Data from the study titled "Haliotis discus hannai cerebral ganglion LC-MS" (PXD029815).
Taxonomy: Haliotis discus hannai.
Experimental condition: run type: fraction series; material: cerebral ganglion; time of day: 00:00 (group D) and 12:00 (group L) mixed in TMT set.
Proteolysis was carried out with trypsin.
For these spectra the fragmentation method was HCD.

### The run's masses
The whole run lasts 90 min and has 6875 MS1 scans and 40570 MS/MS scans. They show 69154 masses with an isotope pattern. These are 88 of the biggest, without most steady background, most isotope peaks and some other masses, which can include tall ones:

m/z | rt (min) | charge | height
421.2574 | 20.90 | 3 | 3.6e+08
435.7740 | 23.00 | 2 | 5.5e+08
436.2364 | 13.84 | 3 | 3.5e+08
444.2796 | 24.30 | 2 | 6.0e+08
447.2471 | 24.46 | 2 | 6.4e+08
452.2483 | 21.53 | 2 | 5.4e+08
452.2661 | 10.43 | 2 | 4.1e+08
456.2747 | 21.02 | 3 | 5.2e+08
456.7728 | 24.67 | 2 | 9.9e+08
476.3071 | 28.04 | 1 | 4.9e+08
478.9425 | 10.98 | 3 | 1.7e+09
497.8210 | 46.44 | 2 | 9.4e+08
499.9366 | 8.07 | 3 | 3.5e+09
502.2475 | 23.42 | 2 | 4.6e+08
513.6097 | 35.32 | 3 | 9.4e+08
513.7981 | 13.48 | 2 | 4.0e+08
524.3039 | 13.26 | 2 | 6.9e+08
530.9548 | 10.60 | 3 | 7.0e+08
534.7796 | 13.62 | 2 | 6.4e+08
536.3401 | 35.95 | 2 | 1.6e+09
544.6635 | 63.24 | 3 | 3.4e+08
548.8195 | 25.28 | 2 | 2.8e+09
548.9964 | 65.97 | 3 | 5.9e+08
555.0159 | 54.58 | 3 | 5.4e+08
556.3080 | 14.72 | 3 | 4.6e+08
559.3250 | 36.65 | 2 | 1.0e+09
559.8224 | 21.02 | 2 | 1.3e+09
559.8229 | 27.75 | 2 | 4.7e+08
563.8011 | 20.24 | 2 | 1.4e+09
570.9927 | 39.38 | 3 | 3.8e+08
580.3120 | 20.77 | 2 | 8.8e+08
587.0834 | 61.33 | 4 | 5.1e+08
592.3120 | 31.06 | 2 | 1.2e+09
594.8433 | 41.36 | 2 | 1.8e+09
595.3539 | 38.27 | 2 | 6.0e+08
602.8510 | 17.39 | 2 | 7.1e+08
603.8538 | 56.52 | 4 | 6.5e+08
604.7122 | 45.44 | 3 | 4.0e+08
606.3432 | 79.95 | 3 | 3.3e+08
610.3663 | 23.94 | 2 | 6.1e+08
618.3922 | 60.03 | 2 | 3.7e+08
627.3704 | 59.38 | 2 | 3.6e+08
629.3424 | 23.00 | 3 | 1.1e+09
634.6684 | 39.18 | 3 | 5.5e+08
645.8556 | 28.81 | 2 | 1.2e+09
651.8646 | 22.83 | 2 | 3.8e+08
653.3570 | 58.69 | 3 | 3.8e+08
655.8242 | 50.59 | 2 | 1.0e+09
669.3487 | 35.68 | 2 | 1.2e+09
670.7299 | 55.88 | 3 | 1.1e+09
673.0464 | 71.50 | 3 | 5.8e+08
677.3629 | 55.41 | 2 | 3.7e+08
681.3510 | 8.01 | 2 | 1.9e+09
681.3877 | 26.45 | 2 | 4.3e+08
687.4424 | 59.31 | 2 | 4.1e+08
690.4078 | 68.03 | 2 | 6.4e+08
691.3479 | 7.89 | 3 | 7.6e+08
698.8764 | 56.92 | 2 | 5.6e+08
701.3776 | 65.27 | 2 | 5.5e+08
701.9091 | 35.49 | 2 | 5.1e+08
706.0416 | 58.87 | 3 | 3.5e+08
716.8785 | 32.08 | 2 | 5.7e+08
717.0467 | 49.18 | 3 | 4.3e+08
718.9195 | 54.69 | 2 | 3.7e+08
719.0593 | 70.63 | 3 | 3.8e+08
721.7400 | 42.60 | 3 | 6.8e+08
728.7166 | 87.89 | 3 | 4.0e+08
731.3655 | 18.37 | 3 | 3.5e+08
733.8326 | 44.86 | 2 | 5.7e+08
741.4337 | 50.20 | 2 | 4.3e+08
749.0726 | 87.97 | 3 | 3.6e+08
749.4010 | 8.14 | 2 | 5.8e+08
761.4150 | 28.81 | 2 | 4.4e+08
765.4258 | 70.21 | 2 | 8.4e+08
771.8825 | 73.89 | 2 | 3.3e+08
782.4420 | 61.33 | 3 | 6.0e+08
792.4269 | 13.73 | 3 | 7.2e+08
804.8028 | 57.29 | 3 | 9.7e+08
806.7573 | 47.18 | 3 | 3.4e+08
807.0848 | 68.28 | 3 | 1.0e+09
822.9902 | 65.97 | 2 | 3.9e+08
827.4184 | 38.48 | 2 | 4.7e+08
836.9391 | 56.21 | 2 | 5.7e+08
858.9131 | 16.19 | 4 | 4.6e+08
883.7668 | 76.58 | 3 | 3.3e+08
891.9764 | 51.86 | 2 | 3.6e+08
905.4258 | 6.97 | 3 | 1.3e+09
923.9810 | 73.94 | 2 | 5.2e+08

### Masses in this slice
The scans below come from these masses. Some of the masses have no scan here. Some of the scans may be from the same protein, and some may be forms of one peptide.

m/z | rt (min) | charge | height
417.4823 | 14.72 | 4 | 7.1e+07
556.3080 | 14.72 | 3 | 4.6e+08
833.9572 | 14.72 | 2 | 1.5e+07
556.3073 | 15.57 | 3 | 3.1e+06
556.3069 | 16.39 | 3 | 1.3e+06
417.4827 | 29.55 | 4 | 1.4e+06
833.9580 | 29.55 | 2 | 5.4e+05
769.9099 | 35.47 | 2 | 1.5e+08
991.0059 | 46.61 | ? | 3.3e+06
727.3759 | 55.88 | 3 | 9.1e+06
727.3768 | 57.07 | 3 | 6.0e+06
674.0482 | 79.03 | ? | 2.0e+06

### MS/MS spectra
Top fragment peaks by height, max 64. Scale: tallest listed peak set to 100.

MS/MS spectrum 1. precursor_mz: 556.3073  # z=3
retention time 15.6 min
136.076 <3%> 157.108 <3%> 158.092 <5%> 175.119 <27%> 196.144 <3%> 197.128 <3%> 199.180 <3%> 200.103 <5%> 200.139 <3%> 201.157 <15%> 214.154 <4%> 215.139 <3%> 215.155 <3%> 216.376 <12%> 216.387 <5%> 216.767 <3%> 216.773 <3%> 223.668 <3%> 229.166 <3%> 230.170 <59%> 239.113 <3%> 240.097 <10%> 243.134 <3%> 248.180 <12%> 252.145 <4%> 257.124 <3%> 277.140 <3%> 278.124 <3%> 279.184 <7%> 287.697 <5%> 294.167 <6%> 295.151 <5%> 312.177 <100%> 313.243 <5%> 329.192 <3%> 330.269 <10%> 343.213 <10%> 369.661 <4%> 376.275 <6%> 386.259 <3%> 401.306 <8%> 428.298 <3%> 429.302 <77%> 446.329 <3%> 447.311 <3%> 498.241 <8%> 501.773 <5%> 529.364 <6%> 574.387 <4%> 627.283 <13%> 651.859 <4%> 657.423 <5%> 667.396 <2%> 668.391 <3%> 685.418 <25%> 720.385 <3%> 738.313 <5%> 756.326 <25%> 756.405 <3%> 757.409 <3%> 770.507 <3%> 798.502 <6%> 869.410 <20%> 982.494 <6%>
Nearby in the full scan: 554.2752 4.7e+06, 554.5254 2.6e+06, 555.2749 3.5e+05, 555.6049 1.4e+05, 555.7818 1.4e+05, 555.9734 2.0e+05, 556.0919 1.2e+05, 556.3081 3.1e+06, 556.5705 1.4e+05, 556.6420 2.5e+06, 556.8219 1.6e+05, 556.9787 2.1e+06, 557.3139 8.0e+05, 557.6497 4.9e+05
Annotated peaks: y1-H2O = 157.108, y1-NH3 = 158.092, y1 = 175.119, int. AQ = 200.103, int. IE-CO = 215.139, b2 2+ = 215.155, tag ion = 230.170, int. IE = 243.134, int. QQ = 257.124, b3 2+ = 279.184, y2-H2O = 294.167, y2-NH3 = 295.151, y2 = 312.177, a1 = 330.269, b4 2+ = 343.213, y6-H2O 2+ = 369.661, a2 = 401.306, b2 = 429.302, y4 = 498.241, a3 = 529.364, y5 = 627.283, a4 = 657.423, b4-NH3 = 668.391, b4 = 685.418, y6-H2O = 738.313, y6 = 756.326, a5 = 770.507, b5 = 798.502, y7 = 869.410, y8 = 982.494
Likeliest peptide: K(tmt)AQQLIEEADHR [probable] / (tmt)-KAQQLIEEADHR [unlikely]
Localization is not certain.

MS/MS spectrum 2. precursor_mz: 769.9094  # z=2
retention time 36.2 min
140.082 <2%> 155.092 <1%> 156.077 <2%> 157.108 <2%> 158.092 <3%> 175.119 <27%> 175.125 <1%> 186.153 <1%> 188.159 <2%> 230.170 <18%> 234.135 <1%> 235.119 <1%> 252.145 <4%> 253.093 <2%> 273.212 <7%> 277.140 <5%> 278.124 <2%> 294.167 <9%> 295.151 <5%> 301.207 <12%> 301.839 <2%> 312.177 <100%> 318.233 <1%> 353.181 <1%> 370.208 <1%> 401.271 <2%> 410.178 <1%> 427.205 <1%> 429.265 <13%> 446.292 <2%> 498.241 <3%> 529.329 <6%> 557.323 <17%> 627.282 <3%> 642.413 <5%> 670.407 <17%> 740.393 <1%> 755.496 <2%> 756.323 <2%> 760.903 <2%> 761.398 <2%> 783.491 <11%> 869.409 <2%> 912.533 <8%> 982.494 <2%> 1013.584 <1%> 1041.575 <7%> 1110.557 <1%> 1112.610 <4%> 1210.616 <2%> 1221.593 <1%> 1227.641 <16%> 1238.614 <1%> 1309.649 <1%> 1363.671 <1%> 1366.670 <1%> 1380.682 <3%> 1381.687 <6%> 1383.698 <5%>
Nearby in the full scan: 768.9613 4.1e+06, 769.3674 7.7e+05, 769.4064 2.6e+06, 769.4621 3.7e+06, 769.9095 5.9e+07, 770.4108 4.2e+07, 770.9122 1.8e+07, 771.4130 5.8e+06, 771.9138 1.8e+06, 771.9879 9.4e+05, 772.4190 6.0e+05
Against scan 1, the neutral mass is about 128.10 Da lighter. The peaks in common include scan 1's y1, y2, y4, y5, y6, y7 and y8. Moved by the same mass: scan 1's b2 to 301.207 (b1 here), b4 to 557.323 (b3 here), b5 to 670.407 (b4 here).
Annotated peaks: y1-H2O = 157.108, y1-NH3 = 158.092, y1 = 175.119, tag ion = 230.170, int. DH = 253.093, a1 = 273.212, y2-H2O = 294.167, y2-NH3 = 295.151, b1 = 301.207, y2 = 312.177, int. QQL = 370.208, a2 = 401.271, y3-NH3 = 410.178, y3 = 427.205, b2 = 429.265, y4 = 498.241, a3 = 529.329, b3 = 557.323, y5 = 627.282, a4 = 642.413, b4 = 670.407, a5 = 755.496, y6 = 756.323, precursor-H2O 2+ = 760.903, precursor-NH3 2+ = 761.398, b5 = 783.491, y7 = 869.409, b6 = 912.533, y8 = 982.494, a7 = 1013.584, b7 = 1041.575, y9 = 1110.557, b8 = 1112.610, b9-NH3 = 1210.616, y10-NH3 = 1221.593, b9 = 1227.641, y10 = 1238.614
Likeliest peptide: (tmt)-AQQLIEEADHR [confident]

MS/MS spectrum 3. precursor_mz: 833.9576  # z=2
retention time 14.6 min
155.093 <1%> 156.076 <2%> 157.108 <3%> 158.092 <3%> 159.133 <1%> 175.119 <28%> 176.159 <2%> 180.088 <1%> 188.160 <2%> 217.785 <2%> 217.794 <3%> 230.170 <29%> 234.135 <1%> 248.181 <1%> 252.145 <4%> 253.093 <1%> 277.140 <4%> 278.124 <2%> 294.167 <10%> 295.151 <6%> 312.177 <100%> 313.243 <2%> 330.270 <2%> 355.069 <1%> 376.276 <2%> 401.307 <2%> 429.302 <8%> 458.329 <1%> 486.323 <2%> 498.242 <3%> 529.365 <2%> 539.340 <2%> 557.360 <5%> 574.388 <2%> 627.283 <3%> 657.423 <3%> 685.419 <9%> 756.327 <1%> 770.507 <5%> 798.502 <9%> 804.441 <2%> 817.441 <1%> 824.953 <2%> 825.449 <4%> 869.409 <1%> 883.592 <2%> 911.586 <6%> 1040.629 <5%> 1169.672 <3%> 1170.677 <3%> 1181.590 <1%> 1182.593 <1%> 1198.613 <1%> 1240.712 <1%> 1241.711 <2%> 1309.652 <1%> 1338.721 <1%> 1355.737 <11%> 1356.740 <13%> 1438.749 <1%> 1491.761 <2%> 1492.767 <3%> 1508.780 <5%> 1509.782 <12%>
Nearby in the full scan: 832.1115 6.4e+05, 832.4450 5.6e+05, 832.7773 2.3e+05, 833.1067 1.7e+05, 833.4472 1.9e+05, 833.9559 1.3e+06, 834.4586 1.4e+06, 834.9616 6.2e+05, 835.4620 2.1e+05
Same neutral mass as scan 1, at another charge. A modification may sit on another residue here, which would move the fragments between the two sites. Shared peaks include that scan's b4, b5, y1, y2, y4, y5, y6 and y7.
Annotated peaks: y1-H2O = 157.108, y1-NH3 = 158.092, y1 = 175.119, tag ion = 230.170, int. DH = 253.093, y2-H2O = 294.167, y2-NH3 = 295.151, y2 = 312.177, a1 = 330.270, a2 = 401.307, b2 = 429.302, y4 = 498.242, a3 = 529.365, b3 = 557.360, y5 = 627.283, a4 = 657.423, b4 = 685.419, y6 = 756.327, a5 = 770.507, b5 = 798.502, precursor-H2O 2+ = 824.953, precursor-NH3 2+ = 825.449, y7 = 869.409, a6 = 883.592, b6 = 911.586, b7 = 1040.629, b8 = 1169.672, b8 isotope = 1170.677, b9 = 1240.712, b9 isotope = 1241.711, y11 = 1309.652, b10-NH3 = 1338.721, b10 = 1355.737, b10 isotope = 1356.740
Likeliest peptide: (tmt)-KAQQLIEEADHR [probable] / K(tmt)AQQLIEEADHR [unlikely]
Localization is not certain.

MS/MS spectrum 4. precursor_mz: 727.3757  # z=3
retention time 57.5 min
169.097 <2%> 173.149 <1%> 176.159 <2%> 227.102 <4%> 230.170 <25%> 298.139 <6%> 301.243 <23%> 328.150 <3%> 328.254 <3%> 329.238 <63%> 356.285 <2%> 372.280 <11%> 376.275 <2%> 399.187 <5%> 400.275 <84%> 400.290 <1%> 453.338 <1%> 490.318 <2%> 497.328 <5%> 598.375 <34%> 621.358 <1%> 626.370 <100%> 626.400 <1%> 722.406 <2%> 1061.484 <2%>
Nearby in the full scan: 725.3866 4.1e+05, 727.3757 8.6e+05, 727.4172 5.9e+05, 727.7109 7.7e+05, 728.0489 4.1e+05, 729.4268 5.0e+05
Annotated peaks: tag ion = 230.170, y1 = 376.275, y2 = 490.318, y3 = 621.358, y4 = 722.406, b7 = 1061.484
Likeliest peptide: (tmt)-Q(deam)IEESEDVANLTMNK(tmt) [possible] / (tmt)-QIEESEDVAN(deam)LTMNK(tmt) [unlikely]
Localization is not certain.

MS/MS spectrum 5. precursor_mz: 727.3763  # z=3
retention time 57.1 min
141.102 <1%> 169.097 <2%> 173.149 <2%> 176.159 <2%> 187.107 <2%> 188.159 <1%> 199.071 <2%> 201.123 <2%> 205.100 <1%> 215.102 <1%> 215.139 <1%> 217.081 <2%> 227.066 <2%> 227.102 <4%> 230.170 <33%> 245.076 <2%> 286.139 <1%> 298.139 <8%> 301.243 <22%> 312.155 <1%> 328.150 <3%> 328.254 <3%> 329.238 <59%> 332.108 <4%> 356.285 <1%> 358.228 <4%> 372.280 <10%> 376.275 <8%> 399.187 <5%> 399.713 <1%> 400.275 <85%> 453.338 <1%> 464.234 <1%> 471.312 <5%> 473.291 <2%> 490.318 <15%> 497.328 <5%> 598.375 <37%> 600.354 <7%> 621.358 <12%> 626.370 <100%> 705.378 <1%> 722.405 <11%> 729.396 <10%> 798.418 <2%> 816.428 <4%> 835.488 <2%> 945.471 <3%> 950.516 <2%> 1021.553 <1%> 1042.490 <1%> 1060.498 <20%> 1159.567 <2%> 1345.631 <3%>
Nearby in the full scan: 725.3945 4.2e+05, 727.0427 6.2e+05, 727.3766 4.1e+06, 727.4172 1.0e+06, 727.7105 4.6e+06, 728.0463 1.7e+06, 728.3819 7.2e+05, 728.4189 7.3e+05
Annotated peaks: tag ion = 230.170, int. DVA = 286.139, int. SED = 332.108, b1 = 358.228, y1 = 376.275, b2 = 471.312, y2-NH3 = 473.291, y2 = 490.318, b3 = 600.354, y3 = 621.358, y4-NH3 = 705.378, y4 = 722.405, b4 = 729.396, b5-H2O = 798.418, b5 = 816.428, y5 = 835.488, b6 = 945.471, y6 = 950.516, y7 = 1021.553, b7-H2O = 1042.490, b7 = 1060.498, b8 = 1159.567, b10 = 1345.631
Likeliest peptide: (tmt)-QIEESEDVAN(deam)LTMNK(tmt) [confident]

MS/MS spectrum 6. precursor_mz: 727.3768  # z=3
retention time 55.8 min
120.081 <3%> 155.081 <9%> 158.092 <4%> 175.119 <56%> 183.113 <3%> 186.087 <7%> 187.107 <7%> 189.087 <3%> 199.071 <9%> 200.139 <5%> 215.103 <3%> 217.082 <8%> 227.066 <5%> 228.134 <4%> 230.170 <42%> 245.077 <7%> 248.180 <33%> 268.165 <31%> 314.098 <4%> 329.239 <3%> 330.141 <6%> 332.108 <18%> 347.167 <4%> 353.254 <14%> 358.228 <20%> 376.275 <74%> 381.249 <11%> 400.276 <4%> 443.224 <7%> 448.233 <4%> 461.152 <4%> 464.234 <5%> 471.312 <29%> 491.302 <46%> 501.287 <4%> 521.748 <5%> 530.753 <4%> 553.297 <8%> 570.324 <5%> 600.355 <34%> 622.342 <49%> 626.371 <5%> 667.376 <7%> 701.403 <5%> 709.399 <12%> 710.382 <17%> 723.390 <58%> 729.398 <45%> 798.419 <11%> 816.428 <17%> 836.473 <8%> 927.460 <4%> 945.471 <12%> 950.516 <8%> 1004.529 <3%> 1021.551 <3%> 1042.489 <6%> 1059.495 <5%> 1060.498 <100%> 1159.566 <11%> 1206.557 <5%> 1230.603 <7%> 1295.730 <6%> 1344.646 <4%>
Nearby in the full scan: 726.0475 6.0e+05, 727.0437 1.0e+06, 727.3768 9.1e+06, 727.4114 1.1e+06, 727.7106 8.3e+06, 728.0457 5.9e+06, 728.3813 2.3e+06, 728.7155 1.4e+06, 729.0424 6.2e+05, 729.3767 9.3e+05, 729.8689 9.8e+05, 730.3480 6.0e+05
The same precursor as scan 5. A modification may sit on another residue here, which would move the fragments between the two sites. Shared peaks include scan 5's b4, b5, b6, b7, b8, y1, y6 and y7.
Annotated peaks: int. AN-CO = 158.092, int. AN = 186.087, int. DV-CO = 187.107, int. ES-CO = 189.087, int. ES-H2O = 199.071, int. NL-CO = 200.139, int. DV = 215.103, int. ES = 217.082, int. ED-H2O = 227.066, int. NL = 228.134, tag ion = 230.170, int. ED = 245.077, int. SED-H2O = 314.098, int. SED = 332.108, b1 = 358.228, y1 = 376.275, int. ESED = 461.152, b2 = 471.312, y2 = 491.302, b3 = 600.355, y3 = 622.342, a4 = 701.403, y4 = 723.390, b4 = 729.398, b5-H2O = 798.419, b5 = 816.428, y5 = 836.473, b6-H2O = 927.460, b6 = 945.471, y6 = 950.516, y7-NH3 = 1004.529, y7 = 1021.551, b7-H2O = 1042.489, b7 = 1060.498, b8 = 1159.566, b9 = 1230.603, b10 = 1344.646
Likeliest peptide: (tmt)-QIEESEDVANLTMN(deam)K(tmt) [confident]

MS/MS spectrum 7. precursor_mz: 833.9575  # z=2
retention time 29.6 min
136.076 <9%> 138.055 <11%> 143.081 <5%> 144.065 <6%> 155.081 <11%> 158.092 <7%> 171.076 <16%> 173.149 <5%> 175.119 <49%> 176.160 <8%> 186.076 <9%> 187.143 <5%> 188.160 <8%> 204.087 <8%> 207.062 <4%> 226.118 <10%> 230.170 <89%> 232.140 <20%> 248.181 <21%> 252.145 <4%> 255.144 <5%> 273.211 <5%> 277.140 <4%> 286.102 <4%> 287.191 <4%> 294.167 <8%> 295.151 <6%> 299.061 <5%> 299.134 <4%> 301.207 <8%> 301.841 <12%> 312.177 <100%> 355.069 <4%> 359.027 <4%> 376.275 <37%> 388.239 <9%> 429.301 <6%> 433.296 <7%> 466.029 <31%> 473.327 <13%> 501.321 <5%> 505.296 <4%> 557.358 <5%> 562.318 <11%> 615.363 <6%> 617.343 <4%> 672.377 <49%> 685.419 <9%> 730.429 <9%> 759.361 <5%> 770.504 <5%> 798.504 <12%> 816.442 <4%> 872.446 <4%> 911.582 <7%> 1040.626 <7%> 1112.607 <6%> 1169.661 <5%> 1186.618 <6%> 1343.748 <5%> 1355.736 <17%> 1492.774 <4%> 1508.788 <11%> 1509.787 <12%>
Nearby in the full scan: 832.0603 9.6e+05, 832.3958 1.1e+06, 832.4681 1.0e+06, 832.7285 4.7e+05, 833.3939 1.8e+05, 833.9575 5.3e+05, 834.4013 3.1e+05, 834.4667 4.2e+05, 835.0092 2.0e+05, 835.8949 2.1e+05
The same precursor as scan 3, but 15 min later. The peaks in common include scan 3's b4, b5, b6, b7, b8, b10, y1 and y2.
Annotated peaks: y1-NH3 = 158.092, y1 = 175.119, tag ion = 230.170, y2-H2O = 294.167, y2-NH3 = 295.151, y2 = 312.177, b2 = 429.301, b3 = 557.358, b4 = 685.419, a5 = 770.504, b5 = 798.504, b6 = 911.582, b7 = 1040.626, b8 = 1169.661, b10 = 1355.736, b11 = 1492.774
Likeliest peptide: (tmt)-KAQQLIEEADHR [probable] / K(tmt)AQQLIEEADHR [unlikely]
Localization is not certain.

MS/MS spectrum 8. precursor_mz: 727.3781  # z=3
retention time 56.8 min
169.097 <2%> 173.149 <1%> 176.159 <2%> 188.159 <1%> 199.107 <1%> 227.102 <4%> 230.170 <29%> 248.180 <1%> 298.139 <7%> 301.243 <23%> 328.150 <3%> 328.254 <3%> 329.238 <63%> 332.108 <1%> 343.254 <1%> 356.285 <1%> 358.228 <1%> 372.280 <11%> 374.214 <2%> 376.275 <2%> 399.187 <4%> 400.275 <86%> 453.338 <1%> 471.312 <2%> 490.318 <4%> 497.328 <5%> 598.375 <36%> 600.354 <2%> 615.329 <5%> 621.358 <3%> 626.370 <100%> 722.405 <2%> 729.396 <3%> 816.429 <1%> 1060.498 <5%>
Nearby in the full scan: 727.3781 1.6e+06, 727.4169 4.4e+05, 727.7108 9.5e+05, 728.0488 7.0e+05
The same precursor as scan 6. A modification may sit on another residue here, which would move the fragments between the two sites. Shared peaks include that scan's b1, b2, b3, b4, b5, b7 and y1.
Annotated peaks: tag ion = 230.170, b1 = 358.228, y1 = 376.275, b2 = 471.312, y2 = 490.318, b3 = 600.354, y3 = 621.358, y4 = 722.405, b4 = 729.396, b5 = 816.429, b7 = 1060.498
Likeliest peptide: (tmt)-QIEESEDVAN(deam)LTMNK(tmt) [likely]

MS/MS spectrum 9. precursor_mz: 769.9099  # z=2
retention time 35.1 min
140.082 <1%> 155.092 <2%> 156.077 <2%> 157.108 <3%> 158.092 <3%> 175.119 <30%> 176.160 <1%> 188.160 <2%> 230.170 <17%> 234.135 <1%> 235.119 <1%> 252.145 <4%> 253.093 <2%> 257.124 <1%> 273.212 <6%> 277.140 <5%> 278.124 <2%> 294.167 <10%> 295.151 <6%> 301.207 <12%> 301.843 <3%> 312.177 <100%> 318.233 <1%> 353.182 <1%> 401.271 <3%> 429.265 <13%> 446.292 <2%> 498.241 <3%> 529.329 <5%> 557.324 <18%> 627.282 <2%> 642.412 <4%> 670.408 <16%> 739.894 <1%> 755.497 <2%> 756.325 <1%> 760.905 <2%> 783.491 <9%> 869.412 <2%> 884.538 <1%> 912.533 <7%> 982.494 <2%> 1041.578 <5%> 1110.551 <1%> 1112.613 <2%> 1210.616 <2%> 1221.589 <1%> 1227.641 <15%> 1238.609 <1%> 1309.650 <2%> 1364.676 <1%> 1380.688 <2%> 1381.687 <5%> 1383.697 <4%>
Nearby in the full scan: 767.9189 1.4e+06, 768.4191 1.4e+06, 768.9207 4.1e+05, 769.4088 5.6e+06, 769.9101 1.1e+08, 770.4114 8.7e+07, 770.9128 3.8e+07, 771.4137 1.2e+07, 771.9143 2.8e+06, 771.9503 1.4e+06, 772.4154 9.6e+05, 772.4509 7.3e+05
Same precursor as scan 2. The peaks in common include that scan's y2, y4, y5, y6, y7, y8, y9 and y10.
Annotated peaks: y1-H2O = 157.108, y1-NH3 = 158.092, y1 = 175.119, tag ion = 230.170, int. DH = 253.093, int. QQ = 257.124, a1 = 273.212, y2-H2O = 294.167, y2-NH3 = 295.151, b1 = 301.207, y2 = 312.177, a2 = 401.271, b2 = 429.265, y4 = 498.241, a3 = 529.329, b3 = 557.324, y5 = 627.282, a4 = 642.412, b4 = 670.408, a5 = 755.497, y6 = 756.325, precursor-H2O 2+ = 760.905, b5 = 783.491, y7 = 869.412, a6 = 884.538, b6 = 912.533, y8 = 982.494, b7 = 1041.578, y9 = 1110.551, b8 = 1112.613, b9-NH3 = 1210.616, y10-NH3 = 1221.589, b9 = 1227.641, y10 = 1238.609
Likeliest peptide: (tmt)-AQQLIEEADHR [confident]

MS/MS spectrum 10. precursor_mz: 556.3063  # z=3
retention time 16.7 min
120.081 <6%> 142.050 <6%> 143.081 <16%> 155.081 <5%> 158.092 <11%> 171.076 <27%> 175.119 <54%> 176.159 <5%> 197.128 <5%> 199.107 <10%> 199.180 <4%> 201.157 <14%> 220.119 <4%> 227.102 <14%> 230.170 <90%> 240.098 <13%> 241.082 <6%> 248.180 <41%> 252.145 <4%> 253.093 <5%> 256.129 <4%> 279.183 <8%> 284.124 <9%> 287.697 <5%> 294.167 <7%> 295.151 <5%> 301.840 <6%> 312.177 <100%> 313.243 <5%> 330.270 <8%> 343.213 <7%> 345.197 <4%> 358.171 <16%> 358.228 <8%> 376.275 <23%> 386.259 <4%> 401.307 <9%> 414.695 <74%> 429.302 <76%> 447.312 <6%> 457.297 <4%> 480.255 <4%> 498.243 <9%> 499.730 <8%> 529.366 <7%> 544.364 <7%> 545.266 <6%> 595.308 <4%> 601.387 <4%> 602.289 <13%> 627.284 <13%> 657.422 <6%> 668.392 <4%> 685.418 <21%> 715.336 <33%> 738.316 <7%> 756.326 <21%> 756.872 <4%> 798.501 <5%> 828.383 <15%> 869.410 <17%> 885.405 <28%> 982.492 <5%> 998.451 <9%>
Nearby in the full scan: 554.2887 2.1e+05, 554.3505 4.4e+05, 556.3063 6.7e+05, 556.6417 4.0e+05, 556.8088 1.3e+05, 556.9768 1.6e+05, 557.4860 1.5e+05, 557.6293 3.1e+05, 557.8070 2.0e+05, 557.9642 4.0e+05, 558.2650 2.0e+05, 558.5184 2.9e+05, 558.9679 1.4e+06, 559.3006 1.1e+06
Same precursor as scan 1. Recurring here: that scan's b5, y1, y2, y4, y5, y6, y7 and y8.
Annotated peaks: y1-NH3 = 158.092, y1 = 175.119, tag ion = 230.170, b3 2+ = 279.183, y2-H2O = 294.167, y2-NH3 = 295.151, y2 = 312.177, a1 = 330.270, b4 2+ = 343.213, a2 = 401.307, b2 = 429.302, y4 = 498.243, a3 = 529.366, y5 = 627.284, a4 = 657.422, b4-NH3 = 668.392, b4 = 685.418, y6-H2O = 738.316, y6 = 756.326, b5 = 798.501, y7 = 869.410, y8 = 982.492
Likeliest peptide: K(tmt)AQQLIEEADHR [probable] / (tmt)-KAQQLIEEADHR [unlikely]
Localization is not certain.

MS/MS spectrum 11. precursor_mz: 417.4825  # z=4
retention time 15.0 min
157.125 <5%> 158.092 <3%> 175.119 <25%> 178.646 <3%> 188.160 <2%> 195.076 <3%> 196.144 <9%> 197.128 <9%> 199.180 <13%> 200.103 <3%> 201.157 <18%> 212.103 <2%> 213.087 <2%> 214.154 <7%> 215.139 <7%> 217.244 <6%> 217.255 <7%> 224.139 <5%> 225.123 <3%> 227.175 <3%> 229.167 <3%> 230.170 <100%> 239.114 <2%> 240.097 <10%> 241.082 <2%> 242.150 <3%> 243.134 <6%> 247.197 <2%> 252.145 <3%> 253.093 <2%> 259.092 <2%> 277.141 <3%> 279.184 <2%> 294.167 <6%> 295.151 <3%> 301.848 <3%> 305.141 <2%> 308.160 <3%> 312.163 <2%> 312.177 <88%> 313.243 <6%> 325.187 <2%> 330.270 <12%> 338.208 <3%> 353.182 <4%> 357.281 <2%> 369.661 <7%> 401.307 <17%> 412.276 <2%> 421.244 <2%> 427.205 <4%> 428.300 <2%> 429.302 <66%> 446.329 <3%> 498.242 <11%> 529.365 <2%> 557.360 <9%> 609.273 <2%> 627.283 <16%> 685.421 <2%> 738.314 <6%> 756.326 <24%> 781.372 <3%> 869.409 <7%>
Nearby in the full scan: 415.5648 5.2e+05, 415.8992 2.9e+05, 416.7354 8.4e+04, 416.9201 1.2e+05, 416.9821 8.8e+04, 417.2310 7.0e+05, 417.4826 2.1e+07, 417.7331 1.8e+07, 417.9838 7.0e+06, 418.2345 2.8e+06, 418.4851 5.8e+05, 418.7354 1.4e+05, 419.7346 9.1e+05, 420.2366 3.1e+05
Same neutral mass as scan 3, in a different charge state and at about the same time. A modification may sit on another residue here, which would move the fragments between the two sites. Shared peaks include that scan's b3, b4, y1, y2, y4, y5, y6 and y7.
Annotated peaks: y1-NH3 = 158.092, y1 = 175.119, int. LI-CO = 199.180, int. AQ = 200.103, int. QL-CO = 214.154, int. IE-CO = 215.139, int. IE-H2O = 225.123, int. LI = 227.175, tag ion = 230.170, int. EE-H2O = 241.082, int. QL = 242.150, int. IE = 243.134, int. DH = 253.093, int. EE = 259.092, b3 2+ = 279.184, y2-H2O = 294.167, y2-NH3 = 295.151, y5-H2O 2+ = 305.141, y2 = 312.177, a1 = 330.270, y6-H2O 2+ = 369.661, a2 = 401.307, b2-NH3 = 412.276, y3 = 427.205, b2 = 429.302, y4 = 498.242, a3 = 529.365, b3 = 557.360, y5-H2O = 609.273, y5 = 627.283, b4 = 685.421, y6-H2O = 738.314, y6 = 756.326, y7 = 869.409
Likeliest peptide: K(tmt)AQQLIEEADHR [likely] / (tmt)-KAQQLIEEADHR [unlikely]
Localization is not certain.

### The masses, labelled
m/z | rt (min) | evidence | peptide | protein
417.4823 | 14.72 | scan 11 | K(tmt)AQQLIEEADHR (site uncertain) | Paramyosin (A0A286QYA2)
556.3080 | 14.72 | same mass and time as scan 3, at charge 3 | (tmt)-KAQQLIEEADHR (site uncertain) | Paramyosin (A0A286QYA2)
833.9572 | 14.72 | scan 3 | (tmt)-KAQQLIEEADHR (site uncertain) | Paramyosin (A0A286QYA2)
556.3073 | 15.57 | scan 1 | K(tmt)AQQLIEEADHR (site uncertain) | Paramyosin (A0A286QYA2)
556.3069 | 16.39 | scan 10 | K(tmt)AQQLIEEADHR (site uncertain) | Paramyosin (A0A286QYA2)
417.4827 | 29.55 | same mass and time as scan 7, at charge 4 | (tmt)-KAQQLIEEADHR (site uncertain) | Paramyosin (A0A286QYA2)
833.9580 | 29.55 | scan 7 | (tmt)-KAQQLIEEADHR (site uncertain) | Paramyosin (A0A286QYA2)
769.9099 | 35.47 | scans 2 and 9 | (tmt)-AQQLIEEADHR | Paramyosin (A0A286QYA2)
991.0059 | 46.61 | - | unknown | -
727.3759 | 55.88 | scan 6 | (tmt)-QIEESEDVANLTMN(deam)K(tmt) | Paramyosin (A0A286QYA2)
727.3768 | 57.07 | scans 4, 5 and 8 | (tmt)-QIEESEDVAN(deam)LTMNK(tmt) | Paramyosin (A0A286QYA2)
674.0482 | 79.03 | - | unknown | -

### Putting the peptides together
- Scans 1, 2, 3, 5, 6, 7, 9, 10 and 11: 3 peptides of Paramyosin (A0A286QYA2, Haliotis discus). These scans cover residues 804-818 and 821-832 of its 860 residues. Scans 4 and 8 may belong here too.